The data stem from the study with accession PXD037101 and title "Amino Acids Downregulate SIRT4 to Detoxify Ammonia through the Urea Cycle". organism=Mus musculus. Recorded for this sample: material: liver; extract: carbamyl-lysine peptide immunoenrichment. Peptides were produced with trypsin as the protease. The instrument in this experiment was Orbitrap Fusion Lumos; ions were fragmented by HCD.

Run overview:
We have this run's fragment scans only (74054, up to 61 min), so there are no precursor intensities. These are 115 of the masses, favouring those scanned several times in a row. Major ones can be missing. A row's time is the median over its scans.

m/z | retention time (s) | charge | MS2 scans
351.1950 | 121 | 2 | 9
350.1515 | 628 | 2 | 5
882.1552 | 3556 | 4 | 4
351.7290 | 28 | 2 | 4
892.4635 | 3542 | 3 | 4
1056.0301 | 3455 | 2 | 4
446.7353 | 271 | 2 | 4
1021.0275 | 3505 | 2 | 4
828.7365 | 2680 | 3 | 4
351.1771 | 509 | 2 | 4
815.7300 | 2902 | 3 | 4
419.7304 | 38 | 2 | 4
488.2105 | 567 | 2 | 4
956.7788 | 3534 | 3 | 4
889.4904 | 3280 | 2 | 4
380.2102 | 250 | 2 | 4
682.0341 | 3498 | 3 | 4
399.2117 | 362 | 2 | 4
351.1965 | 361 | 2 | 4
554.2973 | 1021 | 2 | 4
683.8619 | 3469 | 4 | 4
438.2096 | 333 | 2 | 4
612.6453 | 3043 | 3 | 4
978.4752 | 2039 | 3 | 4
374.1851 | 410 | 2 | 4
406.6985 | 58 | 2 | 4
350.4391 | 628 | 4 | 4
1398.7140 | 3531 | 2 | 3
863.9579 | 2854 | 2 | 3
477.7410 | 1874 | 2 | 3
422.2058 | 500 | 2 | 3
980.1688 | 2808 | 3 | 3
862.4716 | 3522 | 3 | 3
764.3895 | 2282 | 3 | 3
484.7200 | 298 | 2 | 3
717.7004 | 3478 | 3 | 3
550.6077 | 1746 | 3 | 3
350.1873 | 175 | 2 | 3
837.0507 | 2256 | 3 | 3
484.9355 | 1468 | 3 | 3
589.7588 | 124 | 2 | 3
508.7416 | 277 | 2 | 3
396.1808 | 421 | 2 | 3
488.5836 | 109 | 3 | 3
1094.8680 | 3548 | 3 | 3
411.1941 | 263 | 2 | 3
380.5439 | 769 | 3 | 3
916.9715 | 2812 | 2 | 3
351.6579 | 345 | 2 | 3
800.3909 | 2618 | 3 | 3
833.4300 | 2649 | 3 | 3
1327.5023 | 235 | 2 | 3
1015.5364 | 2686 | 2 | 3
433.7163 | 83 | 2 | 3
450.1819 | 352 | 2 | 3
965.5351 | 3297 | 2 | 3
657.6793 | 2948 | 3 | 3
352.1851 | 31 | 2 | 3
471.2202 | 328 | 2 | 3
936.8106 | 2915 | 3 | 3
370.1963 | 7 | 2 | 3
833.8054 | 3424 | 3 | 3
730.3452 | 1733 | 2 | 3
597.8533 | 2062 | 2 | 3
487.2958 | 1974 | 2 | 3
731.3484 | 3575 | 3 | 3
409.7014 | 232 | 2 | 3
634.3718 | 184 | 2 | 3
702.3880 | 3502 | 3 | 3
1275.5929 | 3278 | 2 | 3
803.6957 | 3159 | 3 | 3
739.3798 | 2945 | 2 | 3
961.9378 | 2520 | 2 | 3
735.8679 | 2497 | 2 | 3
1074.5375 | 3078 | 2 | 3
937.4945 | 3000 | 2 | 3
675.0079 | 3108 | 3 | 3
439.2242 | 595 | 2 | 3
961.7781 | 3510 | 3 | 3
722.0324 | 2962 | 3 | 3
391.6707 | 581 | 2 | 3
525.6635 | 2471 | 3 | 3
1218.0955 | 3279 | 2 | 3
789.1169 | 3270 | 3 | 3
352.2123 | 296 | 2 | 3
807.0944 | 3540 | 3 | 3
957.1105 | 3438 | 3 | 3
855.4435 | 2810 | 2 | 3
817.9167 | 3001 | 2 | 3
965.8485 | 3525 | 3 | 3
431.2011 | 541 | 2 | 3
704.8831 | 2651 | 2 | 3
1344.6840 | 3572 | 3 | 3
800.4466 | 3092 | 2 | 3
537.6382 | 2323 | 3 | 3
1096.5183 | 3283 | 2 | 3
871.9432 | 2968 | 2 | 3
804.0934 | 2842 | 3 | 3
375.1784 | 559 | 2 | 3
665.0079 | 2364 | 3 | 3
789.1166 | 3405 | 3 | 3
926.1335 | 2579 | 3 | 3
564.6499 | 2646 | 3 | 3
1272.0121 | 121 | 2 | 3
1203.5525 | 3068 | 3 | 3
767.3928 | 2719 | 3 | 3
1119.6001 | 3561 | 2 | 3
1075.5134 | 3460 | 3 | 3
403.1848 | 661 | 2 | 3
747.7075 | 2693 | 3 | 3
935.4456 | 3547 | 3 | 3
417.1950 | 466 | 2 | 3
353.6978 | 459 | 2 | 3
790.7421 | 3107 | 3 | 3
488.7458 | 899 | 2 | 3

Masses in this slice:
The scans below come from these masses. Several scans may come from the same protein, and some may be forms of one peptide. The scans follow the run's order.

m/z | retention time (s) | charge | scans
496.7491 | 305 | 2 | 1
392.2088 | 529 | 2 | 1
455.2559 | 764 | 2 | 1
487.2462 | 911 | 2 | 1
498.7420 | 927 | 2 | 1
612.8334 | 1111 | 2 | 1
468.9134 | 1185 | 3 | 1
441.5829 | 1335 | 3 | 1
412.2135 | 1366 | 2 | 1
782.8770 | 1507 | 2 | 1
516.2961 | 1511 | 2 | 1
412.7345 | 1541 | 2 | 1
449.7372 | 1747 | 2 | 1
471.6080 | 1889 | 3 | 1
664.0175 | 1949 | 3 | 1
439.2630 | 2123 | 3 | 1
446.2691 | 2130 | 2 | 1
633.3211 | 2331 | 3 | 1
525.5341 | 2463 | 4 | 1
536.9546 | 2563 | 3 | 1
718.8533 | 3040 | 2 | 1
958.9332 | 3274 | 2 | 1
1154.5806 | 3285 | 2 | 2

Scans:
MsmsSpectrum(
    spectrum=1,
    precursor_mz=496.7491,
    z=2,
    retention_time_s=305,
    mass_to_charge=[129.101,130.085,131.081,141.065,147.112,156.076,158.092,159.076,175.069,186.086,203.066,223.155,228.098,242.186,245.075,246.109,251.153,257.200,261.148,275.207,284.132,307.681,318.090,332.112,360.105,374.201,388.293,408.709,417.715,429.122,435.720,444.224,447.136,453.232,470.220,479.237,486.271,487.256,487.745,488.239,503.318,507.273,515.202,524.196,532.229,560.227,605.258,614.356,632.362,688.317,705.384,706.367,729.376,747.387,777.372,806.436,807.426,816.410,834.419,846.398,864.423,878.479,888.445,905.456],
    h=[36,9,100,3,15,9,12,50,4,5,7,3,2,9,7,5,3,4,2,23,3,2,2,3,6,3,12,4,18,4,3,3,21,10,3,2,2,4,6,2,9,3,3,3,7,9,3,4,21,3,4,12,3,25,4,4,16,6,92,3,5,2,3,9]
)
Candidate sequences:
- SASDEDLKK [0.99]
From: DnaJ homolog subfamily B member 12 (Dnajb12, Q9QYI4)
Explained peaks:
- 129.101: y1-H2O+
- 130.085: y1-NH3+
- 131.081: a2+
- 141.065: b2-H2O+
- 147.112: y1+
- 159.076: b2+
- 203.066: int SD
- 228.098: b3-H2O+
- 242.186: int LK
- 245.075: int DE
- 246.109: b3+
- 275.207: y2+
- 307.681: y5-H2O++
- 360.105: int DED
- 374.201: y6++
- 388.293: y3+
- 408.709: y7-H2O++
- 417.715: y7++
- 444.224: y8-H2O++
- 447.136: int SDED
- 453.232: y8++
- 487.745: prec-H2O++
- 488.239: prec-NH3++
- 503.318: y4+
- 614.356: y5-H2O+
- 632.362: y5+
- 729.376: y6-H2O+
- 747.387: y6+
- 816.410: y7-H2O+
- 834.419: y7+
- 905.456: y8+

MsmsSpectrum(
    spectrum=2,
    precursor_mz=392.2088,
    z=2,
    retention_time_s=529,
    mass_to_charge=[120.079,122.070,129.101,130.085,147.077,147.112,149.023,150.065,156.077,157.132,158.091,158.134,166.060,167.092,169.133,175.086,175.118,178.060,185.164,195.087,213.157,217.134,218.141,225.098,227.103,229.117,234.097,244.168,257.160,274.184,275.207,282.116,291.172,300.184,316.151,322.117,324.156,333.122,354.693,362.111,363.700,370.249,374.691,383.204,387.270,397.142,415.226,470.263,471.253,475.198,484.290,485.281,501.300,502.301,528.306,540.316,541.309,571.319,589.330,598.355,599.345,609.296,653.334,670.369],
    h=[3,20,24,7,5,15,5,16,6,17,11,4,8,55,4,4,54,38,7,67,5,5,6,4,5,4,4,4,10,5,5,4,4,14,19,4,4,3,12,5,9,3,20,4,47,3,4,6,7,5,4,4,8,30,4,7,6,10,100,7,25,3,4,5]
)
Candidate sequences:
- GHSDLVR [0.99]
From: Ribosome biogenesis protein BOP1 (Bop1, P97452)
Explained peaks:
- 158.091: y1-NH3+
- 167.092: a2+
- 175.118: y1+
- 185.164: int LV-CO
- 195.087: b2+
- 213.157: int LV
- 225.098: int HS
- 229.117: int DL
- 257.160: y2-NH3+
- 274.184: y2+
- 282.116: b3+
- 316.151: int SDL
- 354.693: y6-H2O++
- 363.700: y6++
- 370.249: y3-NH3+
- 383.204: prec-H2O++
- 387.270: y3+
- 397.142: b4+
- 484.290: y4-H2O+
- 485.281: y4-NH3+
- 502.301: y4+
- 571.319: y5-H2O+
- 589.330: y5+
- 609.296: b6+

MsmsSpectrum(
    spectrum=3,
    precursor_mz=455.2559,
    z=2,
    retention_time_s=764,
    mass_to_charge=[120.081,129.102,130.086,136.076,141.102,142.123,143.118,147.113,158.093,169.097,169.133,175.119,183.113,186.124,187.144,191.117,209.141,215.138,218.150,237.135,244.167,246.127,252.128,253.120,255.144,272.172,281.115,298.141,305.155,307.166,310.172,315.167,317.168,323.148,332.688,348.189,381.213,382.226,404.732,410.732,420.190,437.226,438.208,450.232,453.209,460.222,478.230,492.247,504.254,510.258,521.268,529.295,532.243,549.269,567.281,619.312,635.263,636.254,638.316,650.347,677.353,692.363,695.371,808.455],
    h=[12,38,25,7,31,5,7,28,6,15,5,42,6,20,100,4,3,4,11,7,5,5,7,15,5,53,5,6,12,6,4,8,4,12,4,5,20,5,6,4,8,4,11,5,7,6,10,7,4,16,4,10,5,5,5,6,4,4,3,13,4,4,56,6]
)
Candidate sequences:
- TIK(+57.02)EYAK [0.75]
From: Glycogen phosphorylase, liver form (Pygl, Q9ET01), if the peptide is right
Explained peaks:
- 129.102: y1-H2O+
- 130.086: y1-NH3+
- 136.076: Y immonium
- 147.113: y1+
- 187.144: a2+
- 215.138: b2+
- 218.150: y2+
- 315.167: int K(+57.02)E
- 348.189: y5++
- 381.213: y3+
- 404.732: y6++
- 460.222: int K(+57.02)EY-H2O
- 478.230: int K(+57.02)EY
- 492.247: y4-H2O+
- 510.258: y4+
- 529.295: b4+
- 549.269: int K(+57.02)EYA
- 692.363: b5+
- 695.371: y5+
- 808.455: y6+

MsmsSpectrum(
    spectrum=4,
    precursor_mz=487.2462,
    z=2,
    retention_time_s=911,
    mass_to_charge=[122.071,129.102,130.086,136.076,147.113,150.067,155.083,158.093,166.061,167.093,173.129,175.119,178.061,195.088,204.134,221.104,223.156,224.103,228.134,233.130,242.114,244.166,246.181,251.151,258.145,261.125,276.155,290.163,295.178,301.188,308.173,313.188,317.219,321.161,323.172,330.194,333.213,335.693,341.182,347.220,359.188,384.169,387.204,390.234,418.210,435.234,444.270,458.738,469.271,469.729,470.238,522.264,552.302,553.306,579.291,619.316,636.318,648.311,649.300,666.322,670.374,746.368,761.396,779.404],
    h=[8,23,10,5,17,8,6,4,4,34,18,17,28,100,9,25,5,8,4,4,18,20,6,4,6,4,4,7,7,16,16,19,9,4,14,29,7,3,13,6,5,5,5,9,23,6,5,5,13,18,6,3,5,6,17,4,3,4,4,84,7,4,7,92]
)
Candidate sequences:
- GHLSGSPYR [0.99]
From: Transferrin receptor protein 2 (Tfr2, Q9JKX3)
Explained peaks:
- 136.076: Y immonium
- 158.093: y1-NH3+
- 167.093: a2+
- 175.119: y1+
- 195.088: b2+
- 223.156: int HL-CO
- 224.103: int GSP-H2O
- 242.114: int GSP
- 251.151: int HL
- 258.145: int LSG
- 261.125: b6-H2O++
- 290.163: b3-H2O+
- 308.173: b3+
- 321.161: y2-NH3+
- 418.210: y3-NH3+
- 435.234: y3+
- 458.738: y8++
- 522.264: y4+
- 579.291: y5+
- 636.318: b7+
- 648.311: y6-H2O+
- 649.300: y6-NH3+
- 666.322: y6+
- 761.396: y7-H2O+
- 779.404: y7+

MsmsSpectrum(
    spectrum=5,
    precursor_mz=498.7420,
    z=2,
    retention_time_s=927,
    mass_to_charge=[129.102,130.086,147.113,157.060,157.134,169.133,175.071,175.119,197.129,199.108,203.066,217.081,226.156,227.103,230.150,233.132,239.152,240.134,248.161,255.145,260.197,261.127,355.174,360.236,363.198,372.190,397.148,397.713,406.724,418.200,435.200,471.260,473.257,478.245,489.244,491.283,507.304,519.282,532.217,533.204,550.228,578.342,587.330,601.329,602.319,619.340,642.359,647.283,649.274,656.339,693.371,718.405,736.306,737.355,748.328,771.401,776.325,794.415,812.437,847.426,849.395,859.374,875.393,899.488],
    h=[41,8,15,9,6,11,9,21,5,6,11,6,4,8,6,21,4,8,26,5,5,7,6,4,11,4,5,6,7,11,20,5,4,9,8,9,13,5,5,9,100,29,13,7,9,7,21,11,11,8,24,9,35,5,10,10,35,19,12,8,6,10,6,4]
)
Candidate sequences:
- SDTDAFK(+57.02)R [0.90]
From: Carnitine O-palmitoyltransferase 2, mitochondrial (Cpt2, P52825)
Explained peaks:
- 175.071: a2+
- 175.119: y1+
- 203.066: b2+
- 360.236: y2+
- 397.713: y6++
- 507.304: y3+
- 578.342: y4+
- 693.371: y5+
- 794.415: y6+

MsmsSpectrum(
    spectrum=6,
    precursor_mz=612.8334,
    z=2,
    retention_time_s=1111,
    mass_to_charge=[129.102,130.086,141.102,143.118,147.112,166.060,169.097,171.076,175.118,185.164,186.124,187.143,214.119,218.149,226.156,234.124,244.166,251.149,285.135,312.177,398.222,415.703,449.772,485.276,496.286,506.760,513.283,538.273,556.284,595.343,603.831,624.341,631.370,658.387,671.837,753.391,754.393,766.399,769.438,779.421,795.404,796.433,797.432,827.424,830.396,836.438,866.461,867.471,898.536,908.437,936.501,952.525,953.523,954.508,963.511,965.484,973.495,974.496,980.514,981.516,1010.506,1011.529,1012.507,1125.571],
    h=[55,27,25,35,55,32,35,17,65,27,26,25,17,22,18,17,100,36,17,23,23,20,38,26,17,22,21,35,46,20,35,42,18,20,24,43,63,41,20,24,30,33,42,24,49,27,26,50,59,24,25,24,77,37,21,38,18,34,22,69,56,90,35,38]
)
Candidate sequences:
- IVGC(+57.02)HAVNGVAK [0.85]
From: Glycogen phosphorylase, liver form (Pygl, Q9ET01)
Explained peaks:
- 129.102: y1-H2O+
- 130.086: y1-NH3+
- 147.112: y1+
- 185.164: a2+
- 218.149: y2+
- 398.222: y8++
- 556.284: y11++
- 658.387: y7+
- 908.437: b9+
- 1012.507: y10+

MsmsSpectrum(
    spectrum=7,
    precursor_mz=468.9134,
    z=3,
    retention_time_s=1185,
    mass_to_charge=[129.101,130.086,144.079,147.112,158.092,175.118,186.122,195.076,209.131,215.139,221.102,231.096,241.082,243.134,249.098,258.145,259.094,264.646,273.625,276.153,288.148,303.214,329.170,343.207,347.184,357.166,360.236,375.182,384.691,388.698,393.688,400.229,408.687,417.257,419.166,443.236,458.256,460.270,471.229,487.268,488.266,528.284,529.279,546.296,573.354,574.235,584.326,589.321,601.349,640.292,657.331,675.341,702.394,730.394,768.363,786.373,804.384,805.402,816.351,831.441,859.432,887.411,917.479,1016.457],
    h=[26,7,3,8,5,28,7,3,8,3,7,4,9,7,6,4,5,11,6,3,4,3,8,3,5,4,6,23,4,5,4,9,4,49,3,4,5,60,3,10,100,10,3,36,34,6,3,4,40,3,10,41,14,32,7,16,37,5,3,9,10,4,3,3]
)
Candidate sequences:
- RMSLIEEEGGKR [0.99]
From: Glycogen phosphorylase, liver form (Pygl, Q9ET01)
Explained peaks:
- 158.092: y1-NH3+
- 175.118: y1+
- 186.122: int GK
- 209.131: y4++
- 215.139: int IE-CO
- 231.096: int EE-CO
- 241.082: int EE-H2O
- 243.134: int IE
- 259.094: int EE
- 264.646: y5-H2O++
- 288.148: b2+
- 303.214: y2+
- 329.170: y6-H2O++
- 343.207: y3-NH3+
- 347.184: a3+
- 357.166: b3-H2O+
- 360.236: y3+
- 375.182: b3+
- 393.688: y7-H2O++
- 400.229: y4-NH3+
- 417.257: y4+
- 460.270: a4+
- 488.266: b4+
- 528.284: y5-H2O+
- 529.279: y5-NH3+
- 546.296: y5+
- 573.354: a5+
- 584.326: b5-NH3+
- 601.349: b5+
- 657.331: y6-H2O+
- 675.341: y6+
- 702.394: a6+
- 730.394: b6+
- 786.373: y7-H2O+
- 804.384: y7+
- 831.441: a7+
- 859.432: b7+
- 917.479: y8+

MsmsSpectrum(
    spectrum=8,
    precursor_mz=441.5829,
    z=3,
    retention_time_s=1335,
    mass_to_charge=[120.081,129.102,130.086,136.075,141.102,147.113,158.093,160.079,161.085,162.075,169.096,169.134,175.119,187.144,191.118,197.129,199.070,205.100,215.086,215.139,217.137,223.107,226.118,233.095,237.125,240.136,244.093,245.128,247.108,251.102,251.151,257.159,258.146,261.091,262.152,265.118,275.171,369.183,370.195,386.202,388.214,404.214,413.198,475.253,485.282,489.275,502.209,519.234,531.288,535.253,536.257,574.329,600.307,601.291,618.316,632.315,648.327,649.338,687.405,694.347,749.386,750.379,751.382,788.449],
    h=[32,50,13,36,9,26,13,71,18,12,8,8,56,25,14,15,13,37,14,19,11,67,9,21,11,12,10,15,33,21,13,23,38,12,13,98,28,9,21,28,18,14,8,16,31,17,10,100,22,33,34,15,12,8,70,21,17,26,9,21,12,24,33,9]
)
Candidate sequences:
- HLHFTLVK(+57.02)DR [0.75]
From: Glycogen phosphorylase, liver form (Pygl, Q9ET01) (or a close relative), if the peptide is right
Explained peaks:
- 120.081: F immonium
- 158.093: y1-NH3+
- 175.119: y1+
- 251.151: b2+
- 370.195: b3-H2O+
- 388.214: b3+
- 475.253: y3+
- 574.329: y4+
- 618.316: b5-H2O+
- 687.405: y5+
- 788.449: y6+

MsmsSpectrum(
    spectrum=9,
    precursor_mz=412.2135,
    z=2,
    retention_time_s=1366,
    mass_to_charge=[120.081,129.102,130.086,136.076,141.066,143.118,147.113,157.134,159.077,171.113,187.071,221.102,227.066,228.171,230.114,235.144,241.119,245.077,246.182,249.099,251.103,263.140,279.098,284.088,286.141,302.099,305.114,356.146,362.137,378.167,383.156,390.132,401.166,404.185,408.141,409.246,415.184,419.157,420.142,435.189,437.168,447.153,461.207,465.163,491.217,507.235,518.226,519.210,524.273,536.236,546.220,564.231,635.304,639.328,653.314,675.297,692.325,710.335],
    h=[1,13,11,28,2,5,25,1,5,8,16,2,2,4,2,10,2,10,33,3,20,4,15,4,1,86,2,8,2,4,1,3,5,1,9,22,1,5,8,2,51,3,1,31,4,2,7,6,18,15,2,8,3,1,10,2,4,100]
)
Candidate sequences:
- IGEDYVK [0.99]
From: Glycogen phosphorylase, liver form (Pygl, Q9ET01)
Explained peaks:
- 129.102: y1-H2O+
- 130.086: y1-NH3+
- 136.076: Y immonium
- 143.118: a2+
- 147.113: y1+
- 159.077: int GE-CO
- 171.113: b2+
- 187.071: int GE
- 227.066: int ED-H2O
- 228.171: y2-H2O+
- 235.144: int YV-CO
- 245.077: int ED
- 246.182: y2+
- 251.103: int DY-CO
- 263.140: int YV
- 279.098: int DY
- 284.088: int GED-H2O
- 302.099: int GED
- 378.167: int DYV
- 390.132: int EDY-H2O
- 408.141: int EDY
- 409.246: y3+
- 415.184: b4+
- 465.163: int GEDY
- 524.273: y4+
- 635.304: y5-H2O+
- 653.314: y5+
- 692.325: y6-H2O+
- 710.335: y6+

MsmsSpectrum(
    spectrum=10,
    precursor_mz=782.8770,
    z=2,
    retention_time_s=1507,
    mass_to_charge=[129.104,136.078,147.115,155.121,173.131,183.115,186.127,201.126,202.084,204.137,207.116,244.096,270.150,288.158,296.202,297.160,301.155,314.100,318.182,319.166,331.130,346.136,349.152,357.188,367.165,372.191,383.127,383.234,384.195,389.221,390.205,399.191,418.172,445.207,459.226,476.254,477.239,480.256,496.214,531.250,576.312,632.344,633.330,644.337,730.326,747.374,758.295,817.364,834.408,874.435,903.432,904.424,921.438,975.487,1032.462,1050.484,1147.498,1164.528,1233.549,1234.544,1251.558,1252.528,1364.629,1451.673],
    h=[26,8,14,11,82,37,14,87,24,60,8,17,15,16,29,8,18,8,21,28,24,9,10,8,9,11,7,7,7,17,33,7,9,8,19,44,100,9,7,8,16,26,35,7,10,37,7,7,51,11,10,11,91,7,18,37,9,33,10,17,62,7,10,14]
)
Candidate sequences:
- ISLSNESSNGVSAN(+0.98)GK [0.75]
- ISLSNESSN(+0.98)GVSANGK [0.20]
Too few site-determining ions to place the modification firmly.
From: Glycogen phosphorylase, liver form (Pygl, Q9ET01)
Explained peaks, assuming the first:
- 129.104: y1-H2O+
- 147.115: y1+
- 173.131: a2+
- 183.115: b2-H2O+
- 186.127: y2-H2O+
- 201.126: b2+
- 202.084: int SN
- 204.137: y2+
- 244.096: int NE
- 270.150: int SLS-H2O
- 288.158: int SLS
- 296.202: b3-H2O+
- 301.155: y3-H2O+
- 319.166: y3+
- 331.130: int SNE
- 372.191: y4-H2O+
- 383.234: b4-H2O+
- 390.205: y4+
- 459.226: y5-H2O+
- 477.239: y5+
- 576.312: y6+
- 633.330: y7+
- 644.337: b6+
- 747.374: y8+
- 834.408: y9+
- 903.432: y10-H2O+
- 921.438: y10+
- 1032.462: y11-H2O+
- 1050.484: y11+
- 1147.498: y12-NH3+
- 1164.528: y12+
- 1233.549: y13-H2O+
- 1234.544: y13-NH3+
- 1251.558: y13+
- 1451.673: y15+

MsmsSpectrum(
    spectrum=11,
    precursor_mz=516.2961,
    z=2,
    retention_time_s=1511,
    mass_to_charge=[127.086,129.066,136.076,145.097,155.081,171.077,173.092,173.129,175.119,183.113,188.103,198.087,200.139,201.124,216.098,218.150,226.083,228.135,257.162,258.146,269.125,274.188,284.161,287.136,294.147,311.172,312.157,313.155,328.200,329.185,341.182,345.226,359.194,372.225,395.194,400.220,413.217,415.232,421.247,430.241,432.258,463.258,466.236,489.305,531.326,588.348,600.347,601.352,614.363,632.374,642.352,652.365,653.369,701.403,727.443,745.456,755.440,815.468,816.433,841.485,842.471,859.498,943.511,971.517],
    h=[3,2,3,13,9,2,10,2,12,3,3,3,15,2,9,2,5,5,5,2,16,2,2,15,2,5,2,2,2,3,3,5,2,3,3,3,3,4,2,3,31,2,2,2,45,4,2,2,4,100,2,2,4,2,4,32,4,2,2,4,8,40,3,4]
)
Candidate sequences:
- ATNLTVSAVR [0.99]
From: Carnitine O-palmitoyltransferase 2, mitochondrial (Cpt2, P52825)
Explained peaks:
- 145.097: a2+
- 155.081: b2-H2O+
- 173.092: b2+
- 173.129: int TV-CO
- 175.119: y1+
- 183.113: int TV-H2O
- 188.103: int TN-CO
- 198.087: int TN-H2O
- 200.139: int NL-CO
- 201.124: int TV
- 216.098: int TN
- 228.135: int NL
- 257.162: y2-NH3+
- 258.146: int VSA
- 269.125: b3-H2O+
- 274.188: y2+
- 287.136: b3+
- 311.172: int TNL-H2O
- 328.200: y3-NH3+
- 329.185: int TNL
- 345.226: y3+
- 359.194: int TVSA
- 372.225: a4+
- 400.220: b4+
- 415.232: y4-NH3+
- 421.247: y8-H2O++
- 432.258: y4+
- 531.326: y5+
- 614.363: y6-H2O+
- 632.374: y6+
- 727.443: y7-H2O+
- 745.456: y7+
- 841.485: y8-H2O+
- 842.471: y8-NH3+
- 859.498: y8+
- 943.511: y9-NH3+

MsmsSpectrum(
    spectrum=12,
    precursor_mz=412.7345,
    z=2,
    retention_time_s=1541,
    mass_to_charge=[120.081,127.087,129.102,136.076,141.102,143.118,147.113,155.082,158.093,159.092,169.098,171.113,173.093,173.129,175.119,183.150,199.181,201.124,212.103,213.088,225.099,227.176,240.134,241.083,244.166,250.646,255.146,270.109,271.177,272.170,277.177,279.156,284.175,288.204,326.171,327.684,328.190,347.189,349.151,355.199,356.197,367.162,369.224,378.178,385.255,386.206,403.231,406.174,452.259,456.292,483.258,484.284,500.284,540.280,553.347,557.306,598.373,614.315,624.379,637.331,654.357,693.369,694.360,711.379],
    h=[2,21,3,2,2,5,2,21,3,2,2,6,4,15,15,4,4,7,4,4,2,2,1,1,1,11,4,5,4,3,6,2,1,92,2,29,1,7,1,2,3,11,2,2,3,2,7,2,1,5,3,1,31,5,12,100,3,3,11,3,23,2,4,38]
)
Candidate sequences:
- LGPGPDLR [0.99]
From: Transferrin receptor protein 2 (Tfr2, Q9JKX3)
Explained peaks:
- 127.087: int GP-CO
- 143.118: a2+
- 155.082: int GP
- 158.093: y1-NH3+
- 171.113: b2+
- 175.119: y1+
- 212.103: int GPG
- 213.088: int PD
- 250.646: y4++
- 270.109: int GPD
- 271.177: y2-NH3+
- 279.156: y5++
- 288.204: y2+
- 326.171: int PDL
- 327.684: y6++
- 347.189: y7-H2O++
- 356.197: y7++
- 367.162: int PGPD
- 386.206: y3-NH3+
- 403.231: y3+
- 483.258: y4-NH3+
- 500.284: y4+
- 540.280: y5-NH3+
- 557.306: y5+
- 637.331: y6-NH3+
- 654.357: y6+
- 693.369: y7-H2O+
- 694.360: y7-NH3+
- 711.379: y7+

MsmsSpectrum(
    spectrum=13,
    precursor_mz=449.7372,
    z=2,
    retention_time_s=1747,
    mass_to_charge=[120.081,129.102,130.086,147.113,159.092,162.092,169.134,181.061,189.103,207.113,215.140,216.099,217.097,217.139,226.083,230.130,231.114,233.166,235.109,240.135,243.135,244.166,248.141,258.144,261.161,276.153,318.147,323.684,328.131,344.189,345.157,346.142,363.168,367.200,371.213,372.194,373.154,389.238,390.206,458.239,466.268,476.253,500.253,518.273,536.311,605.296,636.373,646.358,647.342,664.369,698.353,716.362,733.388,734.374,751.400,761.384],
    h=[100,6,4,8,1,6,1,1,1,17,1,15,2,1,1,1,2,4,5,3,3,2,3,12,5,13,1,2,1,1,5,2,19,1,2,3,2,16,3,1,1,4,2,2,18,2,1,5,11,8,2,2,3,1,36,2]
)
Candidate sequences:
- FSQFLEK [0.99]
From: Glycogen phosphorylase, liver form (Pygl, Q9ET01)
Explained peaks:
- 120.081: F immonium
- 129.102: y1-H2O+
- 130.086: y1-NH3+
- 147.113: y1+
- 207.113: a2+
- 215.140: int LE-CO
- 216.099: int SQ
- 217.097: b2-H2O+
- 233.166: int FL-CO
- 235.109: b2+
- 243.135: int LE
- 258.144: y2-H2O+
- 261.161: int FL
- 276.153: y2+
- 323.684: y5-H2O++
- 345.157: b3-H2O+
- 346.142: b3-NH3+
- 363.168: b3+
- 367.200: y6-H2O++
- 372.194: int FLE-H2O
- 389.238: y3+
- 390.206: int FLE
- 476.253: int SQFL
- 536.311: y4+
- 646.358: y5-H2O+
- 647.342: y5-NH3+
- 664.369: y5+
- 733.388: y6-H2O+
- 734.374: y6-NH3+
- 751.400: y6+

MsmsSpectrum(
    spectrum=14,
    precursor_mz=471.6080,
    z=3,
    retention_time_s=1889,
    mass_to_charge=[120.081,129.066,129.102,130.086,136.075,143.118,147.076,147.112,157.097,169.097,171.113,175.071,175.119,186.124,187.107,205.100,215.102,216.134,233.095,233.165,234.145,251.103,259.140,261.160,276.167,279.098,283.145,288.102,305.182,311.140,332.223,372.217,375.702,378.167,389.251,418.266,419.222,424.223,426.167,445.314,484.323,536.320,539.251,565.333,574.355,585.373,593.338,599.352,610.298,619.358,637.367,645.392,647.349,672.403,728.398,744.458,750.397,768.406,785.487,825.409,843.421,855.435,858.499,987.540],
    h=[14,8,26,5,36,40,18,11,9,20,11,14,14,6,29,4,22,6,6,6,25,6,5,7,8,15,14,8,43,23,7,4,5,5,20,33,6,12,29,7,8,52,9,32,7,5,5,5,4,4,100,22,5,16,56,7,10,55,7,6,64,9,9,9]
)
Candidate sequences:
- GIVGVENVAELK(+57.02)K [0.40]
From: Glycogen phosphorylase, liver form (Pygl, Q9ET01), if the peptide is right
Explained peaks:
- 129.102: y1-H2O+
- 130.086: y1-NH3+
- 143.118: a2+
- 147.112: y1+
- 171.113: b2+
- 445.314: y3+
- 574.355: y4+
- 645.392: y5+
- 744.458: y6+
- 858.499: y7+
- 987.540: y8+

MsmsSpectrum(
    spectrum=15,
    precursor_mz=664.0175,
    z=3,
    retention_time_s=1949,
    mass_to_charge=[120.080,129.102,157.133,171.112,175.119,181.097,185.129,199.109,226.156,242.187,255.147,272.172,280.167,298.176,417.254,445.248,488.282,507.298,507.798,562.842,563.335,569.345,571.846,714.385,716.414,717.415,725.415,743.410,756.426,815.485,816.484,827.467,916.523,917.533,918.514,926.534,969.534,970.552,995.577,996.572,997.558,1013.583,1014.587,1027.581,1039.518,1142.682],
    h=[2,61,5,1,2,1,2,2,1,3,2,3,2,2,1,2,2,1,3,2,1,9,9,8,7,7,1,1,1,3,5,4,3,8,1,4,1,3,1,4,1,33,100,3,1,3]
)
Candidate sequences:
- KTFAYTNHTVLPEALER [0.90]
From: Glycogen phosphorylase, liver form (Pygl, Q9ET01)
Explained peaks:
- 120.080: F immonium
- 175.119: y1+
- 417.254: y3+
- 488.282: y4+
- 714.385: y6+
- 827.467: y7+
- 926.534: y8+
- 1027.581: y9+

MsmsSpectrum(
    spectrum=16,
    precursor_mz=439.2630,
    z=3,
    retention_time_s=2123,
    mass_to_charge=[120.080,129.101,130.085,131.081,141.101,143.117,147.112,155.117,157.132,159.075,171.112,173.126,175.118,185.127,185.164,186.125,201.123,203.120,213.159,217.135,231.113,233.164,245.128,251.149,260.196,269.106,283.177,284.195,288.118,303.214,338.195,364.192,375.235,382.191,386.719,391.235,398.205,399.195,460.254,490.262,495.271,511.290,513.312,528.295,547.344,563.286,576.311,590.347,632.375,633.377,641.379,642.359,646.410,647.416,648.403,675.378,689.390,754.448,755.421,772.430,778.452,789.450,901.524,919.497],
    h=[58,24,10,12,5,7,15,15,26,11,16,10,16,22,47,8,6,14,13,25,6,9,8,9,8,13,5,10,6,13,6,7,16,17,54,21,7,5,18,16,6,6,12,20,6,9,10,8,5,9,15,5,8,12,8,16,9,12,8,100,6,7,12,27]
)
Candidate sequences:
- IVALFPK(+57.02)DISR [0.90]
From: Glycogen phosphorylase, liver form (Pygl, Q9ET01)
Explained peaks:
- 120.080: F immonium
- 143.117: int VA-CO
- 157.132: int AL-CO
- 171.112: int VA
- 175.118: y1+
- 185.127: int AL
- 185.164: a2+
- 201.123: int IS
- 213.159: b2+
- 217.135: int FP-CO
- 245.128: int FP
- 283.177: int PK(+57.02)
- 284.195: b3+
- 338.195: y5++
- 375.235: y3+
- 386.719: y6++
- 398.205: int PK(+57.02)D
- 460.254: y7++
- 490.262: y4+
- 511.290: int PK(+57.02)DI
- 675.378: y5+
- 772.430: y6+
- 919.497: y7+

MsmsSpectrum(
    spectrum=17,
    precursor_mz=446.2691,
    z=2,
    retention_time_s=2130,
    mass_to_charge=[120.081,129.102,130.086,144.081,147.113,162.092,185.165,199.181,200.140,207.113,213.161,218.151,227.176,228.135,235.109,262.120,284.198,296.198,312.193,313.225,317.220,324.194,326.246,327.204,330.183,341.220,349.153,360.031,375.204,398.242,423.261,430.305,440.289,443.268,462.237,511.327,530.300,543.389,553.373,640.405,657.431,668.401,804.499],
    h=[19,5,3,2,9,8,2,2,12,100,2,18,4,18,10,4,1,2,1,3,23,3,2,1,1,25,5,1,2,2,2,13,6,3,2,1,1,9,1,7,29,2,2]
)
Candidate sequences:
- SFNLIVAK [0.99]
From: Carnitine O-palmitoyltransferase 2, mitochondrial (Cpt2, P52825)
Explained peaks:
- 120.081: F immonium
- 129.102: y1-H2O+
- 130.086: y1-NH3+
- 147.113: y1+
- 185.165: int IV-CO
- 199.181: int LI-CO
- 200.140: y2-H2O+
- 207.113: a2+
- 213.161: int IV
- 218.151: y2+
- 227.176: int LI
- 228.135: int NL
- 235.109: b2+
- 262.120: int FN
- 284.198: int IVA
- 317.220: y3+
- 326.246: int LIV
- 341.220: int NLI
- 349.153: b3+
- 375.204: int FNL
- 430.305: y4+
- 440.289: int NLIV
- 462.237: b4+
- 543.389: y5+
- 640.405: y6-NH3+
- 657.431: y6+
- 804.499: y7+

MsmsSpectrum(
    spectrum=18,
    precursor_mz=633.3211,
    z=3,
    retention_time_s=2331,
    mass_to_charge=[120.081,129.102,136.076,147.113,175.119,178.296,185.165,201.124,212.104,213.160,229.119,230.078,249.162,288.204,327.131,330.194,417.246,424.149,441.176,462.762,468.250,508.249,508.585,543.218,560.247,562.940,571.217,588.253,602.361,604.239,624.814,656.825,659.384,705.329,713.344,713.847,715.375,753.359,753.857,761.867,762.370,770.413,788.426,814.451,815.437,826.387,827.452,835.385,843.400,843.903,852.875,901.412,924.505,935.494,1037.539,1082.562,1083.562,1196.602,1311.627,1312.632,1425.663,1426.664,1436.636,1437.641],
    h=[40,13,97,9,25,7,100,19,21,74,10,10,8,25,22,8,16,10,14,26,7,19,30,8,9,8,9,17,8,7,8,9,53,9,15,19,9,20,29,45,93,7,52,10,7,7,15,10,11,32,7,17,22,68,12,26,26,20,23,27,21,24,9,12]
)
Candidate sequences:
- VLYPNDNFFEGK(+57.02)ELR [0.90]
From: Glycogen phosphorylase, liver form (Pygl, Q9ET01) (or a close relative)
Explained peaks:
- 120.081: F immonium
- 136.076: Y immonium
- 175.119: y1+
- 185.165: a2+
- 212.104: int PN
- 213.160: b2+
- 230.078: int ND
- 288.204: y2+
- 327.131: int PND
- 330.194: y5++
- 417.246: y3+
- 441.176: int PNDN
- 468.250: y7++
- 508.249: y12+++
- 508.585: y12+++ iso1
- 602.361: y4+
- 659.384: y5+
- 713.344: y11++
- 713.847: y11++ iso1
- 753.359: y12-NH3++
- 753.857: y12-NH3++ iso1
- 761.867: y12++
- 770.413: y6-H2O+
- 788.426: y6+
- 843.400: y13++
- 935.494: y7+
- 1082.562: y8+
- 1083.562: y8+ iso1
- 1196.602: y9+
- 1311.627: y10+
- 1312.632: y10+ iso1
- 1425.663: y11+
- 1426.664: y11+ iso1

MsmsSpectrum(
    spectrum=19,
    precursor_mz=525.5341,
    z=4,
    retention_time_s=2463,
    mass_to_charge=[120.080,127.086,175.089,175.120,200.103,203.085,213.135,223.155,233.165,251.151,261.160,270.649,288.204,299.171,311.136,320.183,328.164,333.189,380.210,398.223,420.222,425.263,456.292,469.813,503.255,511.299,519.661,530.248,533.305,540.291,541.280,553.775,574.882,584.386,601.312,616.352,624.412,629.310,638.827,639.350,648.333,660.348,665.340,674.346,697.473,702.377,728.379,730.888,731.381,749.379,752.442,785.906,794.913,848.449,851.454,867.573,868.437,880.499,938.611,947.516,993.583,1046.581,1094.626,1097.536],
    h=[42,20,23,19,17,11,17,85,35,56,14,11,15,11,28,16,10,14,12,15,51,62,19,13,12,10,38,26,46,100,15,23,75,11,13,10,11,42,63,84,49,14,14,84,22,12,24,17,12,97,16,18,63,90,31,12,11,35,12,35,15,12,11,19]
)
Candidate sequences:
- HIFLGQGDHTLGALVDHLR [0.99]
From: Transferrin receptor protein 2 (Tfr2, Q9JKX3)
Explained peaks:
- 120.080: F immonium
- 175.120: y1+
- 213.135: y3++
- 223.155: a2+
- 233.165: int IF-CO
- 251.151: b2+
- 261.160: int IF
- 270.649: y4++
- 288.204: y2+
- 299.171: int LGQ
- 320.183: y5++
- 380.210: b3-H2O+
- 398.223: b3+
- 425.263: y3+
- 503.255: b9++
- 511.299: b4+
- 540.291: y4+
- 553.775: b10++
- 601.312: b11-H2O++
- 616.352: y11++
- 638.827: b12++
- 639.350: y5+
- 665.340: b13-H2O++
- 674.346: b13++
- 702.377: y13++
- 730.888: b14++
- 752.442: y6+
- 785.906: y15-H2O++
- 794.913: y15++
- 851.454: y16++
- 868.437: b8+
- 880.499: y8+
- 993.583: y9+
- 1094.626: y10+
Likely interfering peptide: QAQVPLAAVIKPLAR (3+, m/z 525.66): b2+ 200.103, b3+ 328.164, y4+ 456.292, y5+ 584.386, y6+ 697.473, y9+ 938.611

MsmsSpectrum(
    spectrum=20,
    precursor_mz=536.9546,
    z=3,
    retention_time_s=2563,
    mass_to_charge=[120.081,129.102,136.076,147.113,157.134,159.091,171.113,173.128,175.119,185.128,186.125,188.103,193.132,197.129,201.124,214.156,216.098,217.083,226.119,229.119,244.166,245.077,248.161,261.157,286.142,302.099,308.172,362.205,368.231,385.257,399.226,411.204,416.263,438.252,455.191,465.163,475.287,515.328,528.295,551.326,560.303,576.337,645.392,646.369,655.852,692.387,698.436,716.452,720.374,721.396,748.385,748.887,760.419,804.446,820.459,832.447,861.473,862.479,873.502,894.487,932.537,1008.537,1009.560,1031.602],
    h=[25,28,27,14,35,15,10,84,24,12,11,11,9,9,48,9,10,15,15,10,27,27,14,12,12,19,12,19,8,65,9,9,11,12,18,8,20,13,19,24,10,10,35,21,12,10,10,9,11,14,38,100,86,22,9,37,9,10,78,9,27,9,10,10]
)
Compared with scan 9, this peptide measures about 785.43 Da heavier. Recurring here: scan 9's b2+ and y1+. Moved by the same mass: scan 9's y2+ to 1031.602 (y9+ here).
Candidate sequences:
- IGEDYVKDLSQLTK [0.90]
From: Glycogen phosphorylase, liver form (Pygl, Q9ET01)
Explained peaks:
- 129.102: y1-H2O+
- 136.076: Y immonium
- 147.113: y1+
- 171.113: b2+
- 248.161: y2+
- 576.337: y5+
- 748.385: y13++
- 804.446: y7+
- 932.537: y8+
- 1031.602: y9+

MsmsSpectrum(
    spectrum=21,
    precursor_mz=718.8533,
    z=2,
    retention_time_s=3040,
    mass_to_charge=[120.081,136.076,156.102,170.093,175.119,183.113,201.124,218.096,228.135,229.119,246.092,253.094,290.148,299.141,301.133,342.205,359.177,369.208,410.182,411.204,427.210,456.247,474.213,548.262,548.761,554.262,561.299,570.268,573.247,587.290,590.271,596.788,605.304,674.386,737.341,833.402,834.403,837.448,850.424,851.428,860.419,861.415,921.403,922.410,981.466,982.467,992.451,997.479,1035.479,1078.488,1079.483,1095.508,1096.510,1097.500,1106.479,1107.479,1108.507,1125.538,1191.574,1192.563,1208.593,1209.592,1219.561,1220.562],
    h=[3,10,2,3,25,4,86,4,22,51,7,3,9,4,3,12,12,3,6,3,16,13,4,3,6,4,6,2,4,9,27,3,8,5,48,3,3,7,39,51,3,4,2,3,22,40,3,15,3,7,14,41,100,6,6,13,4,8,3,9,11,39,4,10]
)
Candidate sequences:
- DIINMLFYHDR [0.99]
From: Glycogen phosphorylase, liver form (Pygl, Q9ET01)
Explained peaks:
- 120.081: F immonium
- 136.076: Y immonium
- 175.119: y1+
- 201.124: a2+
- 218.096: int NM-CO
- 228.135: int IN
- 229.119: b2+
- 246.092: int NM
- 253.094: int HD
- 290.148: y2+
- 301.133: int YH
- 342.205: b3+
- 359.177: int INM
- 410.182: y3-NH3+
- 427.210: y3+
- 456.247: b4+
- 548.262: y8++
- 570.268: b5-NH3+
- 573.247: y4-NH3+
- 587.290: b5+
- 590.271: y4+
- 737.341: y5+
- 833.402: y6-NH3+
- 834.403: y6-NH3+ iso1
- 850.424: y6+
- 981.466: y7+
- 1078.488: y8-NH3+
- 1095.508: y8+
- 1191.574: y9-NH3+
- 1208.593: y9+

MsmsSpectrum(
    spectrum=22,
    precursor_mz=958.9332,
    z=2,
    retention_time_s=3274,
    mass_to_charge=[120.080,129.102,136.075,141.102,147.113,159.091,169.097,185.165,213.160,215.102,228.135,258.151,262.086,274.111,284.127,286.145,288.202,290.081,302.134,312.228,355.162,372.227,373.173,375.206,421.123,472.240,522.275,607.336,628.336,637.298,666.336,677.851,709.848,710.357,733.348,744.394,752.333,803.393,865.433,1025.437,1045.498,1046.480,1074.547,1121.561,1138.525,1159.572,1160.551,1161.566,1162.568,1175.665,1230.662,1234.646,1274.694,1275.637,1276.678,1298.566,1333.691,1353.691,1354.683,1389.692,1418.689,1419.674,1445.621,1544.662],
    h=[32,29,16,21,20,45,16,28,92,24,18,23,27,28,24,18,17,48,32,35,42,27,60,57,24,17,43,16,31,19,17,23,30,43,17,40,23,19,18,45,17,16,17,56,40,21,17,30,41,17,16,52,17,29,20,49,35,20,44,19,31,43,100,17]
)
Candidate sequences:
- VDSAVFC(+57.02)LC(+57.02)LDDFPMK [0.99]
From: Carnitine O-palmitoyltransferase 2, mitochondrial (Cpt2, P52825)
Explained peaks:
- 120.080: F immonium
- 129.102: y1-H2O+
- 147.113: y1+
- 215.102: b2+
- 284.127: b3-H2O+
- 302.134: b3+
- 355.162: b4-H2O+
- 373.173: b4+
- 375.206: y3+
- 472.240: b5+
- 522.275: y4+
- 637.298: y5+
- 752.333: y6+
- 1025.437: y8+
- 1138.525: y9+
- 1298.566: y10+
- 1445.621: y11+

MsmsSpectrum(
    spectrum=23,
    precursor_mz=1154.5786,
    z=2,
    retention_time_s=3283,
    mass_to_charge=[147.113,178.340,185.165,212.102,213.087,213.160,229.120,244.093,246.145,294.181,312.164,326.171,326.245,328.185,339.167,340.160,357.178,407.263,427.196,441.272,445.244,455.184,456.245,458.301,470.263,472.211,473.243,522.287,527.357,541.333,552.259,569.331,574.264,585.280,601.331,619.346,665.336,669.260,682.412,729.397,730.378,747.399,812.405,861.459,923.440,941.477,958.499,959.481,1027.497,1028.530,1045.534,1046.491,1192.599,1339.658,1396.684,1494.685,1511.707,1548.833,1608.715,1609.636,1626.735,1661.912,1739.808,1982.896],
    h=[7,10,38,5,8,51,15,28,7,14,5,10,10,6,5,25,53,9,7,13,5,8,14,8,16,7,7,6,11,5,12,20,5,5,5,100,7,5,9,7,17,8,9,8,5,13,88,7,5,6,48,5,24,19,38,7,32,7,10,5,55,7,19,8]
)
Candidate sequences:
- LVIDQIDN(+0.98)GFFSPNQPDLFK [0.99]
From: Glycogen phosphorylase, liver form (Pygl, Q9ET01)
Explained peaks:
- 147.113: y1+
- 185.165: a2+
- 212.102: int PN
- 213.087: int PD
- 213.160: b2+
- 229.120: int ID
- 244.093: int DQ
- 294.181: y2+
- 326.171: int PDL
- 326.245: b3+
- 328.185: int VID
- 340.160: int PNQ
- 357.178: int IDQ
- 407.263: y3+
- 441.272: b4+
- 455.184: int NQPD
- 456.245: int VIDQ
- 470.263: int IDQI
- 522.287: y4+
- 541.333: a5+
- 569.331: b5+
- 601.331: y5-H2O+
- 619.346: y5+
- 682.412: b6+
- 729.397: y6-H2O+
- 730.378: y6-NH3+
- 747.399: y6+
- 861.459: y7+
- 941.477: y8-NH3+
- 958.499: y8+
- 1045.534: y9+
- 1192.599: y10+
- 1339.658: y11+
- 1396.684: y12+
- 1494.685: y13-NH3+
- 1511.707: y13+
- 1608.715: y14-H2O+
- 1626.735: y14+
- 1739.808: y15+
- 1982.896: y17+

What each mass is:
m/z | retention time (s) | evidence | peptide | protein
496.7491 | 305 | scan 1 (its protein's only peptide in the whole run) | SASDEDLKK | Dnajb12 (rests on one peptide)
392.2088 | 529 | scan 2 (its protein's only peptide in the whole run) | GHSDLVR | Bop1 (rests on one peptide)
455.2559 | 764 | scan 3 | TIK(+57.02)EYAK (uncertain) | Pygl, if the peptide is right
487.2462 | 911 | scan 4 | GHLSGSPYR | Tfr2
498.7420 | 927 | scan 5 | SDTDAFK(+57.02)R | Cpt2
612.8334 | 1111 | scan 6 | IVGC(+57.02)HAVNGVAK | Pygl
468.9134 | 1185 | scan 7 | RMSLIEEEGGKR | Pygl
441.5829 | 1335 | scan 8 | HLHFTLVK(+57.02)DR (uncertain) | Pygl (or a close relative), if the peptide is right
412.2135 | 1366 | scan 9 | IGEDYVK | Pygl
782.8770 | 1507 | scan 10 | ISLSNESSNGVSAN(+0.98)GK (site uncertain) | Pygl
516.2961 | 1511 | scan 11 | ATNLTVSAVR | Cpt2
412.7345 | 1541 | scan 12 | LGPGPDLR | Tfr2
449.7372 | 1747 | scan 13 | FSQFLEK | Pygl
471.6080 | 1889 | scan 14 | GIVGVENVAELK(+57.02)K (only a guess) | Pygl, if the peptide is right
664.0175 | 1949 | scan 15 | KTFAYTNHTVLPEALER | Pygl
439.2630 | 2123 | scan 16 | IVALFPK(+57.02)DISR | Pygl
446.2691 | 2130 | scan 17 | SFNLIVAK | Cpt2
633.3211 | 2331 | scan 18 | VLYPNDNFFEGK(+57.02)ELR | Pygl (or a close relative)
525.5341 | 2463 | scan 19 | HIFLGQGDHTLGALVDHLR | Tfr2
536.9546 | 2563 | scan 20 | IGEDYVKDLSQLTK | Pygl
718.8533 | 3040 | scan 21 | DIINMLFYHDR | Pygl
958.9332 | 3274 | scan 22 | VDSAVFC(+57.02)LC(+57.02)LDDFPMK | Cpt2
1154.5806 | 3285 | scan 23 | LVIDQIDN(+0.98)GFFSPNQPDLFK | Pygl

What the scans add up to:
- Scans 4, 12 and 19: 3 peptides of Transferrin receptor protein 2 (Tfr2, Q9JKX3). These scans cover residues 377-393 and 726-744 of its 798 residues.
- Scans 5, 11, 17 and 22: 4 peptides of Carnitine O-palmitoyltransferase 2, mitochondrial (Cpt2, P52825). These scans cover residues 152-161, 183-190, 318-333 and 355-362 of its 658 residues.
- Scans 6, 7, 9, 10, 13, 15, 16, 18, 20, 21 and 23: 11 peptides of Glycogen phosphorylase, liver form (Pygl, Q9ET01). These scans cover residues 279-293, 371-387, 415-425, 428-439, 447-458, 508-521, 546-552, 741-771 and 835-850 of its 850 residues. 1 of the peptides could also come from a close relative. Scans 3, 8 and 14 may belong here too.